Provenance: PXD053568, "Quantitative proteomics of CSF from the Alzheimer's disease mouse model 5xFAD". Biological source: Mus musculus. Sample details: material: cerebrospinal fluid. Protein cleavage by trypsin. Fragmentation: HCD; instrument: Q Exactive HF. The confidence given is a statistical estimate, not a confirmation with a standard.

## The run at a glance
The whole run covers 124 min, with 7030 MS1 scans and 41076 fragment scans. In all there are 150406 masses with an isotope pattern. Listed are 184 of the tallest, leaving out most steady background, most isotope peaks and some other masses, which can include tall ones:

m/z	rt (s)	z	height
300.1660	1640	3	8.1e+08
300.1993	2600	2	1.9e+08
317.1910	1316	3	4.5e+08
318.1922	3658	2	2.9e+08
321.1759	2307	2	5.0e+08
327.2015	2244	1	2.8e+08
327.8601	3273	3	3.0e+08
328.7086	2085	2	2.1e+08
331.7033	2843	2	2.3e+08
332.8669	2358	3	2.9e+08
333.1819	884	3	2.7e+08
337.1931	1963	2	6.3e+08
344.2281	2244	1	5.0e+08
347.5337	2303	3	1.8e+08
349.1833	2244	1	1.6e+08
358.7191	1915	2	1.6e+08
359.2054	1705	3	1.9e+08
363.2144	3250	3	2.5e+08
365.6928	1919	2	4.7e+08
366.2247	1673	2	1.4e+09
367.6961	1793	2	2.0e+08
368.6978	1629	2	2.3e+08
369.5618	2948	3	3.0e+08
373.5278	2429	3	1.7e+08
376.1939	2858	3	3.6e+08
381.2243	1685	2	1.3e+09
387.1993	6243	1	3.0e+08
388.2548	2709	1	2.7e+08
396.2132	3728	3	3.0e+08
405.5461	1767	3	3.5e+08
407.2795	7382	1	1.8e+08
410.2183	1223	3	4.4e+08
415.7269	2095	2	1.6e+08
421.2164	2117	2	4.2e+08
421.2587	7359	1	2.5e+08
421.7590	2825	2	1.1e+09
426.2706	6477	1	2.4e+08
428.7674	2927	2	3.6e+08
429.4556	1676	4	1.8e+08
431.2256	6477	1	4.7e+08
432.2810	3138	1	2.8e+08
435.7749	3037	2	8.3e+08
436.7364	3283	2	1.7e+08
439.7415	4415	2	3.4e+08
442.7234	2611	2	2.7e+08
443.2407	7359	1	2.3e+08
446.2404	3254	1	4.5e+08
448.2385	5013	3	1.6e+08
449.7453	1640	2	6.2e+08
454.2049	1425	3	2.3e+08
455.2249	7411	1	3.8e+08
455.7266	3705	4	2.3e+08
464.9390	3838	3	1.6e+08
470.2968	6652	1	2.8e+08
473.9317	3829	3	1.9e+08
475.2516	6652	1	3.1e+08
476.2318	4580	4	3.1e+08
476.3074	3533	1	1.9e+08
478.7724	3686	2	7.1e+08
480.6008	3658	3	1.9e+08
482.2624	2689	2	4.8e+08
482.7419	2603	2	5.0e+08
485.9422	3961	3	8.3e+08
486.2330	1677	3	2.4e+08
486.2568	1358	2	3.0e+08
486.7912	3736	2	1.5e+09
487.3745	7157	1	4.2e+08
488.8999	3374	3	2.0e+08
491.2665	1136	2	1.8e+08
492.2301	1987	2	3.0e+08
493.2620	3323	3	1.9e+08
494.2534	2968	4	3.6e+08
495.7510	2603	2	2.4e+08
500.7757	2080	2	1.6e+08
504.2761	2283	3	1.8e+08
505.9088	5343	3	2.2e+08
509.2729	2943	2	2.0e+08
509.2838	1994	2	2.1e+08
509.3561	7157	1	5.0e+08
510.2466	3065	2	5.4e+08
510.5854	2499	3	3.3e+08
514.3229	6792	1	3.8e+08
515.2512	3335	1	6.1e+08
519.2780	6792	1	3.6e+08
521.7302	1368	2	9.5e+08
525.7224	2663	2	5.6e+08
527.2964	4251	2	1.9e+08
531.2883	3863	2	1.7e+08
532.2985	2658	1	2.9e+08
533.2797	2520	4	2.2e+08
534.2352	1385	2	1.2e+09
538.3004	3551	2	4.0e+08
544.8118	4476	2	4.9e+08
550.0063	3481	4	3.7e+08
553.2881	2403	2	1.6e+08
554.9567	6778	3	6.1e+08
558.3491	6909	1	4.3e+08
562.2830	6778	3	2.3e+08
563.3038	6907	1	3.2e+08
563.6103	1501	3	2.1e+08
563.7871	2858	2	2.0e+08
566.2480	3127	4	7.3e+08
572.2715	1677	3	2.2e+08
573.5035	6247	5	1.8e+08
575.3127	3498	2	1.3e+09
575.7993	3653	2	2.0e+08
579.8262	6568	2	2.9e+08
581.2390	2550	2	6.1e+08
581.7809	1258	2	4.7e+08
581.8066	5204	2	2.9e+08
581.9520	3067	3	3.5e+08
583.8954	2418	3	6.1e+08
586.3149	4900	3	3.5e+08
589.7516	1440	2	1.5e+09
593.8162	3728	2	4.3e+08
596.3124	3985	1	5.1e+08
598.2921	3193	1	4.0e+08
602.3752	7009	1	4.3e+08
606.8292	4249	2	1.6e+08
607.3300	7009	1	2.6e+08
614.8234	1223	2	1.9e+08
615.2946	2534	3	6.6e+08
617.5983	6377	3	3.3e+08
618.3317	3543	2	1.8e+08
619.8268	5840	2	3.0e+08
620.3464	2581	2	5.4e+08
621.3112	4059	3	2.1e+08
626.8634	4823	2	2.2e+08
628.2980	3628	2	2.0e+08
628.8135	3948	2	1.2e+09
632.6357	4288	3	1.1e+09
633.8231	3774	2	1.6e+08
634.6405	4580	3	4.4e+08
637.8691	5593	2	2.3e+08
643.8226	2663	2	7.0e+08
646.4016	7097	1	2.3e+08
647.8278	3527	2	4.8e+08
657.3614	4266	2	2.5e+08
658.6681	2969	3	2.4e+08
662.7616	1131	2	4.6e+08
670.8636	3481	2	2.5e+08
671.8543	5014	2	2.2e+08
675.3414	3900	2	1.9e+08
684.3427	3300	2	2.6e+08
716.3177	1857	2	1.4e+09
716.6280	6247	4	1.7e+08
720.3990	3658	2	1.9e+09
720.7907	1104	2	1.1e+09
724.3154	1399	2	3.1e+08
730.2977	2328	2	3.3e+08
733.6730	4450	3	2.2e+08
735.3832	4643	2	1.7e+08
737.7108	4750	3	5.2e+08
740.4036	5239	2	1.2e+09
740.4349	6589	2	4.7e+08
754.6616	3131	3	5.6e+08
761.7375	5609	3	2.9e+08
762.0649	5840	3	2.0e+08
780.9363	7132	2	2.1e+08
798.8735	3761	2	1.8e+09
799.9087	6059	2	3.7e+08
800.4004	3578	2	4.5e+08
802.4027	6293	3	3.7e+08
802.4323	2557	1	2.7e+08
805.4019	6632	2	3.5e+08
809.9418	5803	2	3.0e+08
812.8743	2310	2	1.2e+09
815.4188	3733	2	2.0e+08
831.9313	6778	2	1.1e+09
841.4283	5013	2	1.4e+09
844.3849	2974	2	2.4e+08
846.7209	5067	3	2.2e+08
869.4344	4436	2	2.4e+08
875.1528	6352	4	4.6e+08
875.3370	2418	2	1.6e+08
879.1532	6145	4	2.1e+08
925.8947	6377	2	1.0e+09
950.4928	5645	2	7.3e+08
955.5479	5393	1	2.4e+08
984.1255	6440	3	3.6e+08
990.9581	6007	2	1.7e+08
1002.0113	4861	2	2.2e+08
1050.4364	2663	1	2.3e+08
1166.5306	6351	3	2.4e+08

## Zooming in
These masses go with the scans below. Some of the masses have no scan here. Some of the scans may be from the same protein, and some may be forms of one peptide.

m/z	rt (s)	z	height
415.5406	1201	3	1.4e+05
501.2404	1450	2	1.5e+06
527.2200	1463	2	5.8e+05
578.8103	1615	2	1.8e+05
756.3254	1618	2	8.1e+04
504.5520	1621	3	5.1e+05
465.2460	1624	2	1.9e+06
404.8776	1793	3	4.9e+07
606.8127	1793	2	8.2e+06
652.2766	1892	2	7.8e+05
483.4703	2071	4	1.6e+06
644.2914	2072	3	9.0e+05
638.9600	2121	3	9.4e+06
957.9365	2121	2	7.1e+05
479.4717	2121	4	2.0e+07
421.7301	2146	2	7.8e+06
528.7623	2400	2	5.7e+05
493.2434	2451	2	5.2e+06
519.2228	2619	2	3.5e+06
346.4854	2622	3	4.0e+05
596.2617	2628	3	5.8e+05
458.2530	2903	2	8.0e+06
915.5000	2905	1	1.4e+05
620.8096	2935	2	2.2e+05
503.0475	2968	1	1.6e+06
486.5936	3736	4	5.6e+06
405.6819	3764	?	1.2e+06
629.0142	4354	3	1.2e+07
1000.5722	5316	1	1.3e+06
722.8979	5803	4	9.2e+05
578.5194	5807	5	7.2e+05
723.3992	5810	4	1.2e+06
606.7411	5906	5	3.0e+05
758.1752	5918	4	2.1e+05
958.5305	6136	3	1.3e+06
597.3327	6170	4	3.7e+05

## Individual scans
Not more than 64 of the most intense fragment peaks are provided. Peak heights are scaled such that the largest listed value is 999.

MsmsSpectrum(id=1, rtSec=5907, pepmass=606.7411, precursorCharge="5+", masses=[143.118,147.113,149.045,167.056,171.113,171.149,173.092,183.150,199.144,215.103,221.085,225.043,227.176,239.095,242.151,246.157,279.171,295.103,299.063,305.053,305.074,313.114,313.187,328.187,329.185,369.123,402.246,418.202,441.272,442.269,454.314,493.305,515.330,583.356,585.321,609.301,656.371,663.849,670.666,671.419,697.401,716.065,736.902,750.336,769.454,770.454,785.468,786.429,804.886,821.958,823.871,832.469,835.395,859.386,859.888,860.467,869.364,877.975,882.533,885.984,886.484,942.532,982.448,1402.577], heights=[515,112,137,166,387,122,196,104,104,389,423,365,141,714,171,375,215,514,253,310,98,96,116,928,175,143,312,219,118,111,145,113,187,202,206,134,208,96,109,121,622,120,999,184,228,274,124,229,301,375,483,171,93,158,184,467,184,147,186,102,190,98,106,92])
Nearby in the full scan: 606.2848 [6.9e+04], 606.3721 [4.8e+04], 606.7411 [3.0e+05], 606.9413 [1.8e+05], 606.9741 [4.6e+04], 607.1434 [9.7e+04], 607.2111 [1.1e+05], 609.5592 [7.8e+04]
Rank 1: RLALENYITALQAVPPRPHHVFNMLK at M+1
Conf.: 90%
Protein: Amyloid-beta precursor protein (App, P12023)
Peak identities:
147.113: y1
736.902: y12(2+)
786.429: y13(2+)
821.958: y14(2+)
885.984: y15(2+)
942.532: y16(2+)
454.314: b4
583.356: b5
697.401: b6
860.467: b7
832.469: a7
313.187: int(ALQ)
886.484: y15(2+) iso1

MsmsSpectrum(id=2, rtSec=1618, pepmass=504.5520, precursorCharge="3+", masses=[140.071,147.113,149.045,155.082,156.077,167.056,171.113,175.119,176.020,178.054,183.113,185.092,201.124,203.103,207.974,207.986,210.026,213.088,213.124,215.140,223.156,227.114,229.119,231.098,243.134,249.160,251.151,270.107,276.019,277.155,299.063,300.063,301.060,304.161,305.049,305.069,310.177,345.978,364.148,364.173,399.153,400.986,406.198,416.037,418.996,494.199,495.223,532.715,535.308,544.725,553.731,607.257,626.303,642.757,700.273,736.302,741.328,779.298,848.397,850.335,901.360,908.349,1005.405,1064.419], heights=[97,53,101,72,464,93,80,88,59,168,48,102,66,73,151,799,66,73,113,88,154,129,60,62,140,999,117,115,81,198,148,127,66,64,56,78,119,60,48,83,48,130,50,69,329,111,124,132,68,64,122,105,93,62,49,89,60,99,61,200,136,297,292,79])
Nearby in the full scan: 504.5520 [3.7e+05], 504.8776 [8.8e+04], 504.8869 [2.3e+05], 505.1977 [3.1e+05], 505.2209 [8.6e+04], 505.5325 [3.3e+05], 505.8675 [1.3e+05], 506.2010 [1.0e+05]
Rank 1: YLETPGDENEHAH
Conf.: 99%
Protein: Amyloid-beta precursor protein (App, P12023)
Peak identities:
156.077: y1
227.114: y2
364.173: y3
607.257: y5
736.302: y6
908.349: y8
1005.405: y9
553.731: y10(2+)
277.155: b2
406.198: b3
494.199: y9-H2O(2+)
544.725: y10-H2O(2+)
249.160: a2
270.107: int(PGD)
399.153: int(PGDE)

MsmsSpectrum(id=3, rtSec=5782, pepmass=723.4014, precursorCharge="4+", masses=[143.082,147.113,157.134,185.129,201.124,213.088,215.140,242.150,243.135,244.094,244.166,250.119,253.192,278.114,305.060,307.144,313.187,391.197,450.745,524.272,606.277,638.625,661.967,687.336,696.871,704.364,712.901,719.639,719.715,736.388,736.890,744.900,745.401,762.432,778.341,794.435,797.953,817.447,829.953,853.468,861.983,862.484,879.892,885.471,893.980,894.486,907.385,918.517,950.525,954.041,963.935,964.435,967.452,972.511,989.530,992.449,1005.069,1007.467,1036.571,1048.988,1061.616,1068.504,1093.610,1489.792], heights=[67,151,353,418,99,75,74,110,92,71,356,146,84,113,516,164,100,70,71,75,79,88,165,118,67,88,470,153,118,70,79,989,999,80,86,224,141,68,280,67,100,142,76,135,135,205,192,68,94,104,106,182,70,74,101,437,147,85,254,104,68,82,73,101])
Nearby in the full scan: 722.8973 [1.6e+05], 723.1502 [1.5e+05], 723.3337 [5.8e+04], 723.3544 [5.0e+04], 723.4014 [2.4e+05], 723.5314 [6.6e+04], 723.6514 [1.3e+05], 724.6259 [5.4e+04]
Rank 1: LALENYITALQAVPPRPHHVFNM(+15.99)LK at M+2
Conf.: 80%
Runners-up: something else 20%
Protein: Amyloid-beta precursor protein (App, P12023), if the peptide is right
Peak identities:
147.113: y1
744.900: y12(2+)
794.435: y13(2+)
829.953: y14(2+)
893.980: y15(2+)
950.525: y16(2+)
1036.571: y18(2+)
185.129: b2
704.364: b6
817.447: b7
989.530: b9
712.901: y12-CH4SO(2+)
736.388: y12-NH3(2+)
762.432: y13-CH4SO(2+)
797.953: y14-CH4SO(2+)
861.983: y15-CH4SO(2+)
885.471: y15-NH3(2+)
524.272: b5-NH3
687.336: b6-NH3
972.511: b9-NH3
157.134: a2
313.187: int(ALQ)
391.197: int(NYI)
736.890: y12-NH3(2+) iso1
745.401: y12(2+) iso1
862.484: y15-CH4SO(2+) iso1
894.486: y15(2+) iso1

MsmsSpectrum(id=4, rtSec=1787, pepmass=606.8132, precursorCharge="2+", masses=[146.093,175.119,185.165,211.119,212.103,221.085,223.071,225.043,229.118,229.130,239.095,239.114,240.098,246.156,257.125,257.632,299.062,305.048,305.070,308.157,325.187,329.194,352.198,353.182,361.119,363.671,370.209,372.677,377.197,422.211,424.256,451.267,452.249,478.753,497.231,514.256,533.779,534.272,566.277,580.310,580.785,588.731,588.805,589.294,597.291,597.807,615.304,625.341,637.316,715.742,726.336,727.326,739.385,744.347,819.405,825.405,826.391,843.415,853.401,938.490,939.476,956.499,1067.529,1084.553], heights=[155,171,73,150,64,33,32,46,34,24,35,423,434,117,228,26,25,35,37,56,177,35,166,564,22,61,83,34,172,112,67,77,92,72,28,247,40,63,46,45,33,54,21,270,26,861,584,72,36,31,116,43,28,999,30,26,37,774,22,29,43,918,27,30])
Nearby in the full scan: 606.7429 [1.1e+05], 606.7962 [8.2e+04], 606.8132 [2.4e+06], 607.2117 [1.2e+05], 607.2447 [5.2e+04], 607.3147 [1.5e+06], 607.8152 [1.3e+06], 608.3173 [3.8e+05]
Rank 1: QQLVETHMAR
Conf.: 99%
Protein: Amyloid-beta precursor protein (App, P12023)
Peak identities:
175.119: y1
246.156: y2
377.197: y3
514.256: y4
615.304: y5
308.157: y5(2+)
744.347: y6
372.677: y6(2+)
843.415: y7
422.211: y7(2+)
956.499: y8
478.753: y8(2+)
1084.553: y9
257.125: b2
370.209: b3
497.231: y4-NH3
597.291: y5-H2O
726.336: y6-H2O
727.326: y6-NH3
363.671: y6-H2O(2+)
825.405: y7-H2O
826.391: y7-NH3
938.490: y8-H2O
939.476: y8-NH3
1067.529: y9-NH3
533.779: y9-H2O(2+)
534.272: y9-NH3(2+)
239.114: b2-H2O
240.098: b2-NH3
352.198: b3-H2O
353.182: b3-NH3
451.267: b4-H2O
452.249: b4-NH3
580.310: b5-H2O
819.405: b7-NH3
229.130: a2
597.807: precursor-H2O(2+)
229.118: int(VE)

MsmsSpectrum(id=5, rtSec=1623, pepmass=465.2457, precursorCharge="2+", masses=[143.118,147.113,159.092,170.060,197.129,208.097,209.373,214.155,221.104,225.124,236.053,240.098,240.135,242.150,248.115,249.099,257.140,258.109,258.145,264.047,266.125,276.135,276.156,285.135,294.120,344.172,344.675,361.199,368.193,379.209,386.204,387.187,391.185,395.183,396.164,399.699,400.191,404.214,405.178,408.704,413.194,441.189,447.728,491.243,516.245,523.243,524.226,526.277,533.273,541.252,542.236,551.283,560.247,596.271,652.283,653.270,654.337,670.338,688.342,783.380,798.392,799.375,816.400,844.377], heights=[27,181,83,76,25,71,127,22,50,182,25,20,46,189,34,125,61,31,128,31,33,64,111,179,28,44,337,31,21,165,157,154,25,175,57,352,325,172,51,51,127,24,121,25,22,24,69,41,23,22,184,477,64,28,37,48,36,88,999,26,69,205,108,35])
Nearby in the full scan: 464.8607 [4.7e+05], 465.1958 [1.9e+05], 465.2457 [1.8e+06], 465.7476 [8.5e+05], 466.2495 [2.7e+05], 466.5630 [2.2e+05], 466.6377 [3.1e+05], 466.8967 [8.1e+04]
Rank 1: IQHFQEK
Conf.: 99%
Protein: Amyloid-beta precursor protein (App, P12023)
Peak identities:
147.113: y1
276.156: y2
404.214: y3
551.283: y4
688.342: y5
344.675: y5(2+)
816.400: y6
408.704: y6(2+)
242.150: b2
379.209: b3
526.277: b4
654.337: b5
783.380: b6
258.145: y2-H2O
386.204: y3-H2O
387.187: y3-NH3
533.273: y4-H2O
670.338: y5-H2O
798.392: y6-H2O
799.375: y6-NH3
399.699: y6-H2O(2+)
400.191: y6-NH3(2+)
225.124: b2-NH3
361.199: b3-H2O
214.155: a2
240.098: int(QE-H2O)
257.140: int(HF-CO)
258.109: int(QE)
266.125: int(QH)
276.135: int(FQ)
285.135: int(HF)
405.178: int(FQE)
413.194: int(QHF)
541.252: int(QHFQ)
542.236: int(HFQE)

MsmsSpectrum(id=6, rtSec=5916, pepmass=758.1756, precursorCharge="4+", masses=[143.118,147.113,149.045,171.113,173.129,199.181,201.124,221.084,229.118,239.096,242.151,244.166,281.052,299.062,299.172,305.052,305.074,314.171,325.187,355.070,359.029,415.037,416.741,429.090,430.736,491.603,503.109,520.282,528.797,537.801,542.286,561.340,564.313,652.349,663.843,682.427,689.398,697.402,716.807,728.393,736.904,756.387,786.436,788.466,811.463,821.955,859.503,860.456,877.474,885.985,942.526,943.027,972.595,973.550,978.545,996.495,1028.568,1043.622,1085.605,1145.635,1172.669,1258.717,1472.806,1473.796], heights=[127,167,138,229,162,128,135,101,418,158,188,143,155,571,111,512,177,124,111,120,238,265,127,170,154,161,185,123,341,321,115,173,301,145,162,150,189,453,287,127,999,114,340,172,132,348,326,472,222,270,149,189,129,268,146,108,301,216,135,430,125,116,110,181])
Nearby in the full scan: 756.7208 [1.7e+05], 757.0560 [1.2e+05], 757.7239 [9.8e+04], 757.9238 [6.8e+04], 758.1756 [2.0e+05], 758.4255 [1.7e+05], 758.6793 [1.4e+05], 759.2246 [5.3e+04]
Rank 1: RLALENYITALQAVPPRPHHVFNMLK at M+1
Conf.: 90%
Protein: Amyloid-beta precursor protein (App, P12023)
Peak identities:
147.113: y1
652.349: y5
1472.806: y12
736.904: y12(2+)
491.603: y12(3+)
786.436: y13(2+)
821.955: y14(2+)
885.985: y15(2+)
942.526: y16(2+)
1028.568: y18(2+)
697.402: b6
860.456: b7
430.736: b7(2+)
973.550: b8
537.801: b9(2+)
1145.635: b10
1258.717: b11
728.393: y12-NH3(2+)
877.474: y15-NH3(2+)
528.797: b9-H2O(2+)
564.313: b10-H2O(2+)
143.118: int(AV-CO)
171.113: int(AV)
242.151: int(LQ)
299.172: int(QAV)
314.171: int(ALE)
943.027: y16(2+) iso1

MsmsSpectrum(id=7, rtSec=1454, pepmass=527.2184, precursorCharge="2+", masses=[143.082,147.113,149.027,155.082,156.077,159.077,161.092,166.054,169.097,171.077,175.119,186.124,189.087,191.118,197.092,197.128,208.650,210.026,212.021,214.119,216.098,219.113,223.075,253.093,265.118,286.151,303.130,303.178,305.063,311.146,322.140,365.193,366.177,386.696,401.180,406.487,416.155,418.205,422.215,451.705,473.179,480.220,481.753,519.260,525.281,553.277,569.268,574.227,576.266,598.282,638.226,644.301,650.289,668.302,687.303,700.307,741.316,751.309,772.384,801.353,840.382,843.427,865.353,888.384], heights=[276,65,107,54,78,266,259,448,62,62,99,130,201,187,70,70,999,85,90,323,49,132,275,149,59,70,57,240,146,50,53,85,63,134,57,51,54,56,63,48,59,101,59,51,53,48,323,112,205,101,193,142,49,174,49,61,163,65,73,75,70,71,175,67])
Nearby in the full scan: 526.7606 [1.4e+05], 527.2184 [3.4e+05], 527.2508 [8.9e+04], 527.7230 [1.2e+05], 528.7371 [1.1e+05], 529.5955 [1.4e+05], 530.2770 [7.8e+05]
Rank 1: STNLHDYGM(+15.99)
Conf.: 99%
Protein: Amyloid-beta precursor protein (App, P12023)
Peak identities:
166.054: y1
223.075: y2
638.226: y5
751.309: y6
865.353: y7
189.087: b2
303.130: b3
553.277: b5
668.302: b6
888.384: b8
159.077: y2-CH4SO
322.140: y3-CH4SO
574.227: y5-CH4SO
801.353: y7-CH4SO
171.077: b2-H2O
650.289: b6-H2O
161.092: a2
525.281: a5
365.193: int(NLH)
366.177: int(LHD)
416.155: int(HDY)
473.179: int(HDYG)
480.220: int(NLHD)

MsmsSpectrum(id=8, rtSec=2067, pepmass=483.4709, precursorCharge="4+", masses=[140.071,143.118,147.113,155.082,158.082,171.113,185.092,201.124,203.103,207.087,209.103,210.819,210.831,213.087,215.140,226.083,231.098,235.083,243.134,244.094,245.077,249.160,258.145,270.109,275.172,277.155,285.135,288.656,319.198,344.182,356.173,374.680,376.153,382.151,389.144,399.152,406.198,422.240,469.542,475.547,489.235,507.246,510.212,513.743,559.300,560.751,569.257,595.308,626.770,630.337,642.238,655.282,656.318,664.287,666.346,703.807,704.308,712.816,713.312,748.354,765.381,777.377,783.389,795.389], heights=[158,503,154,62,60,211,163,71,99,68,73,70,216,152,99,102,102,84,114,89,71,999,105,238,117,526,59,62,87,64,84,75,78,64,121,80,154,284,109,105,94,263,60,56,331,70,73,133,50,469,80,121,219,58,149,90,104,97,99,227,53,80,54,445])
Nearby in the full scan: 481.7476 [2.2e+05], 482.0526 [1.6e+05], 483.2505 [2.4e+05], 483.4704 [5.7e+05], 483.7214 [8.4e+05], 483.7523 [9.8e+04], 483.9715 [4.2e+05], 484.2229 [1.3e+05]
Against scan 2, the neutral mass is about 419.22 Da heavier. The peaks in common include scan 2's b2 and b3. Moved by the same mass: that scan's y3 to 783.389 (y6 here).
Rank 1: YLETPGDENEH(+15.99)AHFQK
Conf.: 90%
Protein: Amyloid-beta precursor protein (App, P12023)
Peak identities:
147.113: y1
275.172: y2
422.240: y3
559.300: y4
630.337: y5
783.389: y6
513.743: y8(2+)
664.287: y11(2+)
712.816: y12(2+)
475.547: y12(3+)
277.155: b2
406.198: b3
507.246: b4
258.145: y2-NH3
569.257: y9-H2O(2+)
626.770: y10-H2O(2+)
655.282: y11-H2O(2+)
703.807: y12-H2O(2+)
489.235: b4-H2O
249.160: a2
155.082: int(PG)
203.103: int(ET-CO)
209.103: int(AH)
213.087: int(ET-H2O)
215.140: int(LE-CO)
226.083: int(EN-H2O)
231.098: int(ET)
243.134: int(LE)
244.094: int(EN)
245.077: int(DE)
270.109: int(PGD)
285.135: int(HF)
344.182: int(LET)
356.173: int(AHF)
399.152: int(PGDE)
642.238: int(PGDENE)
704.308: y12-H2O(2+) iso1
713.312: y12(2+) iso1

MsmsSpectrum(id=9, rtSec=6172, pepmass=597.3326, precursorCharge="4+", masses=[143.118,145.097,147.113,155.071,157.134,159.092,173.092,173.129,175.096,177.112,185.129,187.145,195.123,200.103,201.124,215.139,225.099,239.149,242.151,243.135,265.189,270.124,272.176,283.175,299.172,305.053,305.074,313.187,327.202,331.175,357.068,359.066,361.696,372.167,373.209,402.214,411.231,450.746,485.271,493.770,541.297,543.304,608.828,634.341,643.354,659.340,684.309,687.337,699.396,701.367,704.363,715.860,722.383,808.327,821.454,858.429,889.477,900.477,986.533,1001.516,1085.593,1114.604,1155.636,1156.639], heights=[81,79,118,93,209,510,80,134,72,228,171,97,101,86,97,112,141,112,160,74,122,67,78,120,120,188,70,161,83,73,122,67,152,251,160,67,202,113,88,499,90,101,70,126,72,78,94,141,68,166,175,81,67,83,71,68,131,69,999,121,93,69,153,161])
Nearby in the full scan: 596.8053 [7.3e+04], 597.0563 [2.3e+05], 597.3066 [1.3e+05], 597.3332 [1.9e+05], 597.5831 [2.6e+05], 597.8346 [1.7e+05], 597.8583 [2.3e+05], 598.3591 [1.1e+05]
Rank 1: LALENYITALQAVPPRPHHVF
Conf.: 90%
Protein: Amyloid-beta precursor protein (App, P12023)
Peak identities:
402.214: y3
889.477: y7
986.533: y8
493.770: y8(2+)
1085.593: y9
543.304: y9(2+)
1156.639: y10
699.396: y12(2+)
185.129: b2
541.297: b5
704.363: b6
634.341: y11-NH3(2+)
687.337: b6-NH3
900.477: b8-H2O
157.134: a2
299.172: int(QAV)
313.187: int(ALQ)
722.383: int(PPRPHH)

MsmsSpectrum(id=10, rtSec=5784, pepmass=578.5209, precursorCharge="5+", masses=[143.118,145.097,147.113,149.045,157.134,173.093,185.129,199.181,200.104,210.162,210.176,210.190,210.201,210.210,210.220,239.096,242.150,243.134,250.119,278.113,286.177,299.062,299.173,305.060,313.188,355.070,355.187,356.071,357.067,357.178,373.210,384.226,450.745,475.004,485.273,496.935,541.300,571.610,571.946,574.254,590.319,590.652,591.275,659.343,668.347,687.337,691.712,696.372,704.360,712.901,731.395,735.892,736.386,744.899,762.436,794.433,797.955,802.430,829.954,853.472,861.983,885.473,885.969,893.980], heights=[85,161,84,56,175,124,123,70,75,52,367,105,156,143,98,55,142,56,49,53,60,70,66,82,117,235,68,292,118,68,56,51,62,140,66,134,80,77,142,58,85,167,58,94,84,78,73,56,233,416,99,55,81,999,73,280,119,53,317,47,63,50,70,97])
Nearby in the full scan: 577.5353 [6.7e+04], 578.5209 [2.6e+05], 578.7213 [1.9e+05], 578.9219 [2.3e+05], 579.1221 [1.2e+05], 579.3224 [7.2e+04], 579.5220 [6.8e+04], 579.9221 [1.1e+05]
Relative to scan 9, the neutral mass is about 502.27 Da heavier. Shared peaks include scan 9's b2, b5 and b6. Moved by the same mass, divided by the ion's charge: that scan's y8(2+) to 744.899 (y12(2+) here), y9(2+) to 794.433 (y13(2+) here).
Rank 1: LALENYITALQAVPPRPHHVFNM(+15.99)LK
Conf.: 90%
Protein: Amyloid-beta precursor protein (App, P12023)
Peak identities:
147.113: y1
668.347: y5
696.372: y11(2+)
744.899: y12(2+)
496.935: y12(3+)
794.433: y13(2+)
829.954: y14(2+)
893.980: y15(2+)
185.129: b2
541.300: b5
704.360: b6
712.901: y12-CH4SO(2+)
736.386: y12-NH3(2+)
762.436: y13-CH4SO(2+)
797.955: y14-CH4SO(2+)
861.983: y15-CH4SO(2+)
885.473: y15-NH3(2+)
687.337: b6-NH3
157.134: a2
286.177: int(ITA)
299.173: int(QAV)
313.188: int(ALQ)
357.178: int(LEN)
384.226: int(ALQA)
885.969: y15-NH3(2+) iso1

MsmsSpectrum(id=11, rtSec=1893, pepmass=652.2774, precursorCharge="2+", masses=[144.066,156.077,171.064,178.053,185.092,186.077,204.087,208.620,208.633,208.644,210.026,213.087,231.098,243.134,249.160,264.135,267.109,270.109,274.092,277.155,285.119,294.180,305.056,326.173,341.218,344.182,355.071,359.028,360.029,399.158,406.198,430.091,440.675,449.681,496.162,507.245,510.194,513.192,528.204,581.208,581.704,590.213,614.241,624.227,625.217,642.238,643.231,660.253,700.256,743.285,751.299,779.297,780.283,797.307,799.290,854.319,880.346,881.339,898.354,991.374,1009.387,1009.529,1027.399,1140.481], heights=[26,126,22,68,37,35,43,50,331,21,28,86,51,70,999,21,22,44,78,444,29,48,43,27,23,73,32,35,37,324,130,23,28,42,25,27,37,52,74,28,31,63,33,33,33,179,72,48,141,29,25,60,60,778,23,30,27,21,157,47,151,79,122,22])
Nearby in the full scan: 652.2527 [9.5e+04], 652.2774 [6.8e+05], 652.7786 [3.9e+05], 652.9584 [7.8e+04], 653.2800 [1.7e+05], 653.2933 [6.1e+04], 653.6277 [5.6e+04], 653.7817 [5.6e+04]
Relative to scan 2, the neutral mass is about 208.09 Da lighter. Shared peaks include scan 2's b2, b3 and y1. Shifted by that mass, divided by the ion's charge: scan 2's y6 to 528.204 (y4 here), y8 to 700.256 (y6 here), y9 to 797.307 (y7 here), y10(2+) to 449.681 (y8(2+) here).
Rank 1: YLETPGDENEH
Conf.: 99%
Protein: Amyloid-beta precursor protein (App, P12023)
Peak identities:
156.077: y1
285.119: y2
528.204: y4
643.231: y5
700.256: y6
797.307: y7
898.354: y8
449.681: y8(2+)
1027.399: y9
1140.481: y10
277.155: b2
406.198: b3
507.245: b4
267.109: y2-H2O
510.194: y4-H2O
625.217: y5-H2O
779.297: y7-H2O
780.283: y7-NH3
880.346: y8-H2O
440.675: y8-H2O(2+)
1009.387: y9-H2O
249.160: a2
213.087: int(ET-H2O)
231.098: int(ET)
243.134: int(LE)
270.109: int(PGD)
326.173: int(LET-H2O)
344.182: int(LET)
513.192: int(PGDEN)
642.238: int(PGDENE)

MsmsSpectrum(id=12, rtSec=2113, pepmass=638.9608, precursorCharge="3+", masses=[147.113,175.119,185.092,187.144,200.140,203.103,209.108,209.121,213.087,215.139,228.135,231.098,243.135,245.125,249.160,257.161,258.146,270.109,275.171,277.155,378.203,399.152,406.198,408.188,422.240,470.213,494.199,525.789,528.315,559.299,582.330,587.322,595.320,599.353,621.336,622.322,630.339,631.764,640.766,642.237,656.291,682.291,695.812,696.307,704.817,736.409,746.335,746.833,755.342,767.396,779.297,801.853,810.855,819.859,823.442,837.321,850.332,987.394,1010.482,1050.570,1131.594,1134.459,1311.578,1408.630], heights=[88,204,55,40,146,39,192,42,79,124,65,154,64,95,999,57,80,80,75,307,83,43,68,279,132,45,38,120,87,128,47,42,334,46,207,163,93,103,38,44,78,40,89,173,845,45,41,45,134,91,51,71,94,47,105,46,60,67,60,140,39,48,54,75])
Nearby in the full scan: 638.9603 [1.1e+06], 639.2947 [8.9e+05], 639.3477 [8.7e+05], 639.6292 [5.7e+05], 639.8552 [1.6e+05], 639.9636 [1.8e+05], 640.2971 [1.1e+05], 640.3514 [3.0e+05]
Relative to scan 8, the neutral mass is about 15.99 Da lighter. Recurring here: that scan's b2, b3, y1, y2, y3, y4 and y5. Shifted by that mass, divided by the ion's charge: that scan's y6 to 767.396, y11(2+) to 656.291, y12(2+) to 704.817.
Rank 1: YLETPGDENEHAHFQK
Conf.: 99%
Protein: Amyloid-beta precursor protein (App, P12023)
Peak identities:
147.113: y1
275.171: y2
422.240: y3
559.299: y4
630.339: y5
767.396: y6
1010.482: y8
1311.578: y11
656.291: y11(2+)
1408.630: y12
704.817: y12(2+)
755.342: y13(2+)
819.859: y14(2+)
277.155: b2
406.198: b3
257.161: y2-H2O
258.146: y2-NH3
695.812: y12-H2O(2+)
696.307: y12-NH3(2+)
746.335: y13-H2O(2+)
746.833: y13-NH3(2+)
810.855: y14-H2O(2+)
249.160: a2
378.203: a3
203.103: int(ET-CO)
213.087: int(ET-H2O)
215.139: int(LE-CO)
231.098: int(ET)
243.135: int(LE)
270.109: int(PGD)
399.152: int(PGDE)
642.237: int(PGDENE)

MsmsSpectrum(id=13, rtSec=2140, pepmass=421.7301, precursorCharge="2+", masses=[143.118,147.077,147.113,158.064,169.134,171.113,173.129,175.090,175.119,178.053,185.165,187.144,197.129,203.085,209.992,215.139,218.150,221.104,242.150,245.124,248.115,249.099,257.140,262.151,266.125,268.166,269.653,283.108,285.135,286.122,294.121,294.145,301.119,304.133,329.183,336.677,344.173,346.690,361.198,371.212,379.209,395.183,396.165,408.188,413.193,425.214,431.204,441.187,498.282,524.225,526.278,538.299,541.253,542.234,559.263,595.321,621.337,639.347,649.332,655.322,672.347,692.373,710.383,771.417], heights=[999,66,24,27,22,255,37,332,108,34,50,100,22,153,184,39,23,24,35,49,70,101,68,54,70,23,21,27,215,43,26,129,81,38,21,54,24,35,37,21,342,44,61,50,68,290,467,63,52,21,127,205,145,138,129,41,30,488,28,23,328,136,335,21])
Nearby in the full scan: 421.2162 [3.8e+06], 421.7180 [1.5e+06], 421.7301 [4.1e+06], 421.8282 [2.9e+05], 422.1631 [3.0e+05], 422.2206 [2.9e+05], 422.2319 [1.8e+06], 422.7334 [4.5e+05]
Rank 1: AVIQHFQ
Conf.: 99%
Protein: Amyloid-beta precursor protein (App, P12023)
Peak identities:
147.077: y1
294.145: y2
431.204: y3
559.263: y4
672.347: y5
336.677: y5(2+)
771.417: y6
171.113: b2
413.193: y3-H2O
541.253: y4-H2O
542.234: y4-NH3
655.322: y5-NH3
143.118: a2
379.209: int(IQH)
526.278: int(IQHF)

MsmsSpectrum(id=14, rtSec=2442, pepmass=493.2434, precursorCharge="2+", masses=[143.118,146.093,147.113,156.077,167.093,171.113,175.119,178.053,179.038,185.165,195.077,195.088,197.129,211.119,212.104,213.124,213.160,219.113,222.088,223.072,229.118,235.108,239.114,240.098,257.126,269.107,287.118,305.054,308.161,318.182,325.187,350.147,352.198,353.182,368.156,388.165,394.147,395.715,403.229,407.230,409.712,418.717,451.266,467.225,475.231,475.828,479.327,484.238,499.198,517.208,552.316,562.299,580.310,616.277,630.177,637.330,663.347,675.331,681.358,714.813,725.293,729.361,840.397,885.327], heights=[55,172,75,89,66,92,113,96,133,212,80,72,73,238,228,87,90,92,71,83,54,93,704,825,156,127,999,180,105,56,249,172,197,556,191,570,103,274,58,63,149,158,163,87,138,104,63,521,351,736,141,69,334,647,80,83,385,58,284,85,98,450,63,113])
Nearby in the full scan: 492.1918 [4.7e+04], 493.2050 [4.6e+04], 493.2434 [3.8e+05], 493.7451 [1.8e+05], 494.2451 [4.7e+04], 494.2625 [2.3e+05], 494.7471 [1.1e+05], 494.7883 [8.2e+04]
Compared with scan 4, the neutral mass is about 227.14 Da lighter. The peaks in common include that scan's b2. Moved by the same mass: that scan's y4 to 287.118 (y2 here), y5 to 388.165 (y3 here), y6 to 517.208 (y4 here), y7 to 616.277 (y5 here), y8 to 729.361 (y6 here).
Rank 1: QQLVETHM
Conf.: 99%
Protein: Amyloid-beta precursor protein (App, P12023)
Peak identities:
287.118: y2
388.165: y3
517.208: y4
616.277: y5
729.361: y6
257.126: b2
418.717: b7(2+)
269.107: y2-H2O
499.198: y4-H2O
840.397: y7-NH3
239.114: b2-H2O
240.098: b2-NH3
352.198: b3-H2O
353.182: b3-NH3
451.266: b4-H2O
580.310: b5-H2O
681.358: b6-H2O
409.712: b7-H2O(2+)
484.238: precursor-H2O(2+)
185.165: int(LV-CO)
213.160: int(LV)
229.118: int(VE)
350.147: int(ETH-H2O)
368.156: int(ETH)
467.225: int(VETH)

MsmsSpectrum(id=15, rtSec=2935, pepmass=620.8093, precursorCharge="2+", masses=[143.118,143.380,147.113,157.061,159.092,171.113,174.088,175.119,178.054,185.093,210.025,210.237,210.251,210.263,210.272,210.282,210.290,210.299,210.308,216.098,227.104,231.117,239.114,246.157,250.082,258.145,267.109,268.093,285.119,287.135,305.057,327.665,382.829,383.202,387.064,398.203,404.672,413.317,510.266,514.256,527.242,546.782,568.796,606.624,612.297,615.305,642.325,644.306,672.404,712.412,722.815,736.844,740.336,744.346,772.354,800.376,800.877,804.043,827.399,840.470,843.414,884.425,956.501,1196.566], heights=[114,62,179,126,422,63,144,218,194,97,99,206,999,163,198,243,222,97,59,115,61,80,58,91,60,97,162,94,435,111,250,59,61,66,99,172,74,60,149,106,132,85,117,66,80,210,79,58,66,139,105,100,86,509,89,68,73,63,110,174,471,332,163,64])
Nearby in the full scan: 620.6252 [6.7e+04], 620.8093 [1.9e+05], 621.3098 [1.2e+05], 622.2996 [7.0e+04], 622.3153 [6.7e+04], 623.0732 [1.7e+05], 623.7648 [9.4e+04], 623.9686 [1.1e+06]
Against scan 4, this peptide measures about 27.99 Da heavier. Shared peaks include that scan's y1, y2, y4, y5, y6, y7 and y8. Moved by the same mass: that scan's b2 to 285.119, b3 to 398.203.
Rank 1: (+27.99)-QQLVETHMAR
Conf.: 90%
Protein: Amyloid-beta precursor protein (App, P12023)
Peak identities:
175.119: y1
246.157: y2
514.256: y4
615.305: y5
744.346: y6
843.414: y7
956.501: y8
157.061: b1
285.119: b2
398.203: b3
267.109: b2-H2O
268.093: b2-NH3
612.297: precursor-NH3(2+)

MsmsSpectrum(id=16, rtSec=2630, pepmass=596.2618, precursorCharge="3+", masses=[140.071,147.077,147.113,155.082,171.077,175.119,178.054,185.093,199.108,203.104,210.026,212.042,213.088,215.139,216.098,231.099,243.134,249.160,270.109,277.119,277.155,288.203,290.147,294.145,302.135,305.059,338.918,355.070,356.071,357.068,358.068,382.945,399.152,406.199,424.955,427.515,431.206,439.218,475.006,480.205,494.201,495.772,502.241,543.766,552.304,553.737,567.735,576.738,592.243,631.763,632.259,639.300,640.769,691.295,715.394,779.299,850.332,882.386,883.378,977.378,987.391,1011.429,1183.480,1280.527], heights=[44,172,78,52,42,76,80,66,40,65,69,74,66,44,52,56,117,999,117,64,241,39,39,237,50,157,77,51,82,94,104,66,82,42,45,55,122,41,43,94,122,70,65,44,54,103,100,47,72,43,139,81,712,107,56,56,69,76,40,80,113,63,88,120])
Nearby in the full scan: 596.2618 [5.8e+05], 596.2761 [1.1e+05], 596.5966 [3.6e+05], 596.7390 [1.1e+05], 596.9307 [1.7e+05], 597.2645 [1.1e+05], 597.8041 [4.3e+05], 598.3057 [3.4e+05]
Relative to scan 12, this peptide measures about 128.10 Da lighter. Recurring here: that scan's b2 and b3. Shifted by that mass: scan 12's y2 to 147.077 (y1 here), y3 to 294.145 (y2 here), y4 to 431.206 (y3 here), y5 to 502.241 (y4 here), y6 to 639.300 (y5 here).
Rank 1: YLETPGDENEHAHFQ
Conf.: 99%
Protein: Amyloid-beta precursor protein (App, P12023)
Peak identities:
147.077: y1
294.145: y2
431.206: y3
502.241: y4
639.300: y5
882.386: y7
1011.429: y8
1183.480: y10
592.243: y10(2+)
1280.527: y11
640.769: y11(2+)
691.295: y12(2+)
277.155: b2
406.199: b3
277.119: y2-NH3
631.763: y11-H2O(2+)
632.259: y11-NH3(2+)
249.160: a2
155.082: int(PG)
199.108: int(TP)
203.104: int(ET-CO)
213.088: int(ET-H2O)
215.139: int(LE-CO)
231.099: int(ET)
243.134: int(LE)
270.109: int(PGD)
399.152: int(PGDE)

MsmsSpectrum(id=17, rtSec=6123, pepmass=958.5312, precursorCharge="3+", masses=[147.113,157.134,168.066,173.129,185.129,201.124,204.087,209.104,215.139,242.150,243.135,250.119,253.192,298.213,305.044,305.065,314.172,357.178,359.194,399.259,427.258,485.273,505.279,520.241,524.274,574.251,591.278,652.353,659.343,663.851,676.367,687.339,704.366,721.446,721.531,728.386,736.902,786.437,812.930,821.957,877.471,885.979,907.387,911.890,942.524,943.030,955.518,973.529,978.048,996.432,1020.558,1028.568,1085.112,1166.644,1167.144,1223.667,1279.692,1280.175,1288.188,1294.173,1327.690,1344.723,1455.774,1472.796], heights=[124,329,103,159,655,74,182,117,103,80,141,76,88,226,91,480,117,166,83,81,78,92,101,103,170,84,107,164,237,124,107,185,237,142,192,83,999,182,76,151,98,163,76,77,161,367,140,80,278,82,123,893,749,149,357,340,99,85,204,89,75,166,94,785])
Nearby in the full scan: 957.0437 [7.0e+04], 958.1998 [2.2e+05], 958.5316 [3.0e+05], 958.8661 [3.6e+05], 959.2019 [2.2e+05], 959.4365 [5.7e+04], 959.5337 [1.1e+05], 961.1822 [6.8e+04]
Rank 1: LALENYITALQAVPPRPHHVFNMLK at M+1
Conf.: 99%
Protein: Amyloid-beta precursor protein (App, P12023)
Peak identities:
147.113: y1
505.279: y4
652.353: y5
1472.796: y12
736.902: y12(2+)
786.437: y13(2+)
821.957: y14(2+)
885.979: y15(2+)
942.524: y16(2+)
978.048: y17(2+)
1028.568: y18(2+)
1085.112: y19(2+)
1166.644: y20(2+)
1223.667: y21(2+)
1288.188: y22(2+)
1344.723: y23(2+)
185.129: b2
298.213: b3
427.258: b4
704.366: b6
1455.774: y12-NH3
728.386: y12-NH3(2+)
877.471: y15-NH3(2+)
524.274: b5-NH3
687.339: b6-NH3
157.134: a2
399.259: a4
676.367: a6
215.139: int(IT)
242.150: int(LQ)
243.135: int(LE)
314.172: int(ALE)
357.178: int(LEN)
520.241: int(LENY)
943.030: y16(2+) iso1
1167.144: y20(2+) iso1

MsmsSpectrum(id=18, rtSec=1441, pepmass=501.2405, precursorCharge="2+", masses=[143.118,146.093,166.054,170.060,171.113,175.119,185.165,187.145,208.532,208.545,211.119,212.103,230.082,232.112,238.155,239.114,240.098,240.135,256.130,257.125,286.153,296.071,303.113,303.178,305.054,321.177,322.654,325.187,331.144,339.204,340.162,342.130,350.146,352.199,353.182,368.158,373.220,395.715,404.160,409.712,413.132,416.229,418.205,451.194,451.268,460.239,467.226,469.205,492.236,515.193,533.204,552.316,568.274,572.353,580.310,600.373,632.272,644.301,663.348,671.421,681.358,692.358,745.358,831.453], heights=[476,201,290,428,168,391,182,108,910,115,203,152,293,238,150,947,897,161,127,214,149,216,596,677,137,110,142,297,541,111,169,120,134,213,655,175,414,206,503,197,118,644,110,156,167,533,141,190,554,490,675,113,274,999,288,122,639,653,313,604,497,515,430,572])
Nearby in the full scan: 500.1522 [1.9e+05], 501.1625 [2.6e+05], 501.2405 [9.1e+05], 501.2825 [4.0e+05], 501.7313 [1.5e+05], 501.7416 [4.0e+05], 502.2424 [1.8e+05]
Compared with scan 14, the neutral mass is about 15.99 Da heavier. Shared peaks include scan 14's b2. Moved by the same mass: that scan's y2 to 303.113, y3 to 404.160, y4 to 533.204, y5 to 632.272, y6 to 745.358.
Rank 1: QQLVETHM(+15.99)
Conf.: 98%
Protein: Amyloid-beta precursor protein (App, P12023)
Peak identities:
166.054: y1
303.113: y2
404.160: y3
533.204: y4
632.272: y5
745.358: y6
257.125: b2
340.162: y3-CH4SO
469.205: y4-CH4SO
515.193: y4-H2O
568.274: y5-CH4SO
239.114: b2-H2O
240.098: b2-NH3
352.199: b3-H2O
353.182: b3-NH3
451.268: b4-H2O
580.310: b5-H2O
681.358: b6-H2O
409.712: b7-H2O(2+)
492.236: precursor-H2O(2+)
350.146: int(ETH-H2O)
368.158: int(ETH)
467.226: int(VETH)

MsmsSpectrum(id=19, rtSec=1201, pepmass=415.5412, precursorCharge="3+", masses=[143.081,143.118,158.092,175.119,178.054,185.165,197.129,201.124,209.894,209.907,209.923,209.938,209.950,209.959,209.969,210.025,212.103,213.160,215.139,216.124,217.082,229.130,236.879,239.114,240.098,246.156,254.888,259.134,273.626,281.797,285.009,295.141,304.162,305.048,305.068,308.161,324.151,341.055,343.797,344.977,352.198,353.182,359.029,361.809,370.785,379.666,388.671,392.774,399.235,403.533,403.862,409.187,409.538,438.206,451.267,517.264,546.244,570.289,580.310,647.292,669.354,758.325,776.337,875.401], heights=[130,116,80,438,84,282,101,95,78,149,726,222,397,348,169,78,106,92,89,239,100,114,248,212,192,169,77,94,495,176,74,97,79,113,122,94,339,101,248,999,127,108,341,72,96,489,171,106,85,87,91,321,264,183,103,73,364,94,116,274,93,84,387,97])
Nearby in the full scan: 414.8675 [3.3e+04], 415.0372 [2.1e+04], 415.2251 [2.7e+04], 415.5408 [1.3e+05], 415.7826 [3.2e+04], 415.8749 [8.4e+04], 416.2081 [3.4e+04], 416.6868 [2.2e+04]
Compared with scan 4, the neutral mass is about 31.99 Da heavier. Recurring here: scan 4's y1 and y2. Shifted by that mass, divided by the ion's charge: scan 4's y3 to 409.187, y4 to 546.244, y5 to 647.292, y5(2+) to 324.151, y6 to 776.337.
Rank 1: QQLVETHM(+31.99)AR
Conf.: 90%
Protein: Amyloid-beta precursor protein (App, P12023)
Peak identities:
175.119: y1
246.156: y2
409.187: y3
546.244: y4
273.626: y4(2+)
647.292: y5
324.151: y5(2+)
776.337: y6
388.671: y6(2+)
875.401: y7
438.206: y7(2+)
158.092: y1-NH3
758.325: y6-H2O
379.666: y6-H2O(2+)
239.114: b2-H2O
240.098: b2-NH3
352.198: b3-H2O
353.182: b3-NH3
451.267: b4-H2O
580.310: b5-H2O
229.130: a2
409.538: precursor-H2O(3+)
185.165: int(LV-CO)
213.160: int(LV)

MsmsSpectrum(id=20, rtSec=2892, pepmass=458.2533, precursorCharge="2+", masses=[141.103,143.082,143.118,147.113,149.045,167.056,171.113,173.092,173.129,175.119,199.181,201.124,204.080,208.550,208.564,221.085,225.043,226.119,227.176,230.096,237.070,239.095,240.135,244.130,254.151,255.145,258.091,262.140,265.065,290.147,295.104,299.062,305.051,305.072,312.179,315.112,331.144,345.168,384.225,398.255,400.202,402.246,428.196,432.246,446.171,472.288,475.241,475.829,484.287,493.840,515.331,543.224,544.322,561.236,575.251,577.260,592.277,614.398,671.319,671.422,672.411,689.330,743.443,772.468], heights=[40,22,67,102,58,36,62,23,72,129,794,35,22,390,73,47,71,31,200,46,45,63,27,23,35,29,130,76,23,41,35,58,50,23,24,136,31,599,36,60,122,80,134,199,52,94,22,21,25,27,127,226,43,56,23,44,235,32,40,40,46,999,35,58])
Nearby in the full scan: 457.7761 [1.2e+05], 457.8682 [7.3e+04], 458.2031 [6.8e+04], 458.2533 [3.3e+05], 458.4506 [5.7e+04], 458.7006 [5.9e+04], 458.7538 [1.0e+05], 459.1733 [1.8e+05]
Rank 1: LLPC(+57.02)GIDK
Conf.: 99%
Protein: Amyloid-beta precursor protein (App, P12023)
Peak identities:
147.113: y1
262.140: y2
432.246: y4
592.277: y5
689.330: y6
345.168: y6(2+)
227.176: b2
244.130: y2-H2O
575.251: y5-NH3
671.319: y6-H2O
199.181: a2
143.118: int(GI-CO)
171.113: int(GI)
230.096: int(PC(+57.02)-CO)
258.091: int(PC(+57.02))
315.112: int(PC(+57.02)G)
331.144: int(C(+57.02)GI)
428.196: int(LPC(+57.02)G)
446.171: int(C(+57.02)GID)
543.224: int(PC(+57.02)GID)

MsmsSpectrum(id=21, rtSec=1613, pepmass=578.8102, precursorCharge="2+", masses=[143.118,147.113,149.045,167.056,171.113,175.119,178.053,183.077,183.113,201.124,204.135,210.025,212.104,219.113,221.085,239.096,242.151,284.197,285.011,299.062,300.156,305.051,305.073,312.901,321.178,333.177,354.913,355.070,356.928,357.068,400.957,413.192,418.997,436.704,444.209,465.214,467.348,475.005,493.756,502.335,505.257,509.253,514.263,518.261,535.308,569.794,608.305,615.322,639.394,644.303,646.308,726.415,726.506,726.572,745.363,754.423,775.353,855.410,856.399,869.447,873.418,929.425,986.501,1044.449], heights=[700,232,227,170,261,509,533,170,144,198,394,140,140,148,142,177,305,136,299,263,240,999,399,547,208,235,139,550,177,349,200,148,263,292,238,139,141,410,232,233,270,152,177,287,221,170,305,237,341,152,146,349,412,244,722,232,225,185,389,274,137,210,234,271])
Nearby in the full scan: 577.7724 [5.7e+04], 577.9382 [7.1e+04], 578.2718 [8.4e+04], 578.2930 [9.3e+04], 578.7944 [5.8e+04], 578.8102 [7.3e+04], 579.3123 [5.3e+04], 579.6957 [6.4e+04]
Against scan 13, the neutral mass is about 314.16 Da heavier. The peaks in common include scan 13's b2. Shifted by that mass, divided by the ion's charge: scan 13's y2 to 608.305 (y4 here), y3 to 745.363 (y5 here), y4 to 873.418 (y6 here), y5 to 986.501 (y7 here), y5(2+) to 493.756 (y7(2+) here).
Rank 1: AVIQHFQEK(+57.02)
Conf.: 55%
Runners-up: AVIQHFQE(+57.02)K 20%; something else 25%
The fragments leave the site open.
Protein: Amyloid-beta precursor protein (App, P12023), if the peptide is right
Peak identities for the first candidate:
204.135: y1
333.177: y2
608.305: y4
745.363: y5
873.418: y6
986.501: y7
493.756: y7(2+)
171.113: b2
284.197: b3
444.209: y3-NH3
855.410: y6-H2O
856.399: y6-NH3
143.118: a2
413.192: int(QHF)

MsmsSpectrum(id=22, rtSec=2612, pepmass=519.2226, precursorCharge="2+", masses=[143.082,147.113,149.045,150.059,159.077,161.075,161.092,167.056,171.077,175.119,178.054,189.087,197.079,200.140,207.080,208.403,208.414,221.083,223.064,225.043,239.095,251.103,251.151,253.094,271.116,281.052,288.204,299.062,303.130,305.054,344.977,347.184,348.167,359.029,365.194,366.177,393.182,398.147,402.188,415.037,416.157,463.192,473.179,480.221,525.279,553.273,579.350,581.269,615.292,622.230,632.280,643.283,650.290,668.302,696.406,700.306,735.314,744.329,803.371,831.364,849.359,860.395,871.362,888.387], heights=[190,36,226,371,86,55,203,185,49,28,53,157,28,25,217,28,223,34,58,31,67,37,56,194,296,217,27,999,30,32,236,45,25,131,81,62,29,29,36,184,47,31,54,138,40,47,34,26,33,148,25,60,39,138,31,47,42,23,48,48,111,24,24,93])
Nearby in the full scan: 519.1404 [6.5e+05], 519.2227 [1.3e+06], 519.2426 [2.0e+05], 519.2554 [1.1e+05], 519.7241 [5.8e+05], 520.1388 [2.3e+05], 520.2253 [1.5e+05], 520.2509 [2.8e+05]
Compared with scan 7, the neutral mass is about 15.99 Da lighter. Recurring here: scan 7's b2, b3, b5, b6 and b8. Shifted by that mass: scan 7's y1 to 150.059, y2 to 207.080, y5 to 622.230, y6 to 735.314, y7 to 849.359.
Rank 1: STNLHDYGM
Conf.: 99%
Protein: Amyloid-beta precursor protein (App, P12023)
Peak identities:
150.059: y1
207.080: y2
622.230: y5
735.314: y6
849.359: y7
189.087: b2
303.130: b3
553.273: b5
668.302: b6
831.364: b7
888.387: b8
171.077: b2-H2O
650.290: b6-H2O
871.362: b8-NH3
161.092: a2
525.279: a5
803.371: a7
860.395: a8
365.194: int(NLH)
366.177: int(LHD)
416.157: int(HDY)
473.179: int(HDYG)
480.221: int(NLHD)

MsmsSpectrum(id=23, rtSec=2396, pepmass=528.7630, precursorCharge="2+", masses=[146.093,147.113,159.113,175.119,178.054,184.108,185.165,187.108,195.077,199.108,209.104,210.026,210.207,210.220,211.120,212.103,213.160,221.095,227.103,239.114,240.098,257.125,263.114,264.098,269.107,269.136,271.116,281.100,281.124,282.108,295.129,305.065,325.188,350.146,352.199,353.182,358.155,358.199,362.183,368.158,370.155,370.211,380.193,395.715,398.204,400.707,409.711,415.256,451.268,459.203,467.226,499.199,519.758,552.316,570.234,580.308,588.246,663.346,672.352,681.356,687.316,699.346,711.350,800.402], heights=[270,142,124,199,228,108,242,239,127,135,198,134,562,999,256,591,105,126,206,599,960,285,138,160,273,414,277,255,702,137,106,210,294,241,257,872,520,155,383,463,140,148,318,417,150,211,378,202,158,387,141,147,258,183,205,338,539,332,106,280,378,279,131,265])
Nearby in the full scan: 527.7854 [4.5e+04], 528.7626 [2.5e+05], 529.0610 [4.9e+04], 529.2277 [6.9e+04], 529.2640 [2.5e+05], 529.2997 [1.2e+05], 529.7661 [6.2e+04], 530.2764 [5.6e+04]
Relative to scan 14, this peptide measures about 71.04 Da heavier. Recurring here: that scan's b2. Shifted by that mass: scan 14's y2 to 358.155 (y3 here), y3 to 459.203 (y4 here), y4 to 588.246 (y5 here), y5 to 687.316 (y6 here), y6 to 800.402 (y7 here).
Rank 1: QQLVETHMA
Conf.: 99%
Protein: Amyloid-beta precursor protein (App, P12023)
Peak identities:
221.095: y2
358.155: y3
459.203: y4
588.246: y5
687.316: y6
800.402: y7
400.707: y7(2+)
257.125: b2
370.211: b3
570.234: y5-H2O
239.114: b2-H2O
240.098: b2-NH3
352.199: b3-H2O
353.182: b3-NH3
451.268: b4-H2O
580.308: b5-H2O
681.356: b6-H2O
409.711: b7-H2O(2+)
519.758: precursor-H2O(2+)
350.146: int(ETH-H2O)
368.158: int(ETH)
370.155: int(THM)
467.226: int(VETH)
499.199: int(ETHM)

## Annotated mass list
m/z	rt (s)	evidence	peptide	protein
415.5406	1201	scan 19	QQLVETHM(+31.99)AR	App
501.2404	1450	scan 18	QQLVETHM(+15.99)	App
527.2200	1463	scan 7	STNLHDYGM(+15.99)	App
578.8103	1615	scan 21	AVIQHFQEK(+57.02) (uncertain)	App, if the peptide is right
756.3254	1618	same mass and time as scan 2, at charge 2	YLETPGDENEHAH	App
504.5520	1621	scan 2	YLETPGDENEHAH	App
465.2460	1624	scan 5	IQHFQEK	App
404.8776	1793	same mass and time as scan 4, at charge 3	QQLVETHMAR	App
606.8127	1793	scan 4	QQLVETHMAR	App
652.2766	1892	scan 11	YLETPGDENEH	App
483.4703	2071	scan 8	YLETPGDENEH(+15.99)AHFQK	App
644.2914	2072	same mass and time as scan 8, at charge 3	YLETPGDENEH(+15.99)AHFQK	App
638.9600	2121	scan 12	YLETPGDENEHAHFQK	App
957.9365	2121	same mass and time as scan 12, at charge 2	YLETPGDENEHAHFQK	App
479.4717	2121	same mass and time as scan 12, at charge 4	YLETPGDENEHAHFQK	App
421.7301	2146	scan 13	AVIQHFQ	App
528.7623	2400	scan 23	QQLVETHMA	App
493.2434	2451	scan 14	QQLVETHM	App
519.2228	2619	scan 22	STNLHDYGM	App
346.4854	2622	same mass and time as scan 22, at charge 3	STNLHDYGM	App
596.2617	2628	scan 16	YLETPGDENEHAHFQ	App
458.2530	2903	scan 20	LLPC(+57.02)GIDK	App
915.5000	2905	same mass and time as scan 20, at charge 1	LLPC(+57.02)GIDK	App
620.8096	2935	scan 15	(+27.99)-QQLVETHMAR	App
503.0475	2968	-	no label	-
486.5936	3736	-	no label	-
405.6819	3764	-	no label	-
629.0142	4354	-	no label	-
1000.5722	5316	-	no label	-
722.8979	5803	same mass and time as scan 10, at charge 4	LALENYITALQAVPPRPHHVFNM(+15.99)LK	App
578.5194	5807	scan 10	LALENYITALQAVPPRPHHVFNM(+15.99)LK	App
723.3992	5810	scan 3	LALENYITALQAVPPRPHHVFNM(+15.99)LK at M+2 (uncertain)	App, if the peptide is right
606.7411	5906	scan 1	RLALENYITALQAVPPRPHHVFNMLK at M+1	App
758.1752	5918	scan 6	RLALENYITALQAVPPRPHHVFNMLK at M+1	App
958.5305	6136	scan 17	LALENYITALQAVPPRPHHVFNMLK at M+1	App
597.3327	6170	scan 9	LALENYITALQAVPPRPHHVF	App

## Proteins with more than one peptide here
- Scans 1, 2, 4, 5, 6, 7, 8, 9, 10, 11, 12, 13, 14, 15, 16, 17, 18, 19, 20, 22 and 23: 14 peptides of Amyloid-beta precursor protein (App, P12023). These scans cover residues 162-178, 378-393, 430-438, 451-460 and 470-495 of its 770 residues. Scans 3 and 21 may belong here too.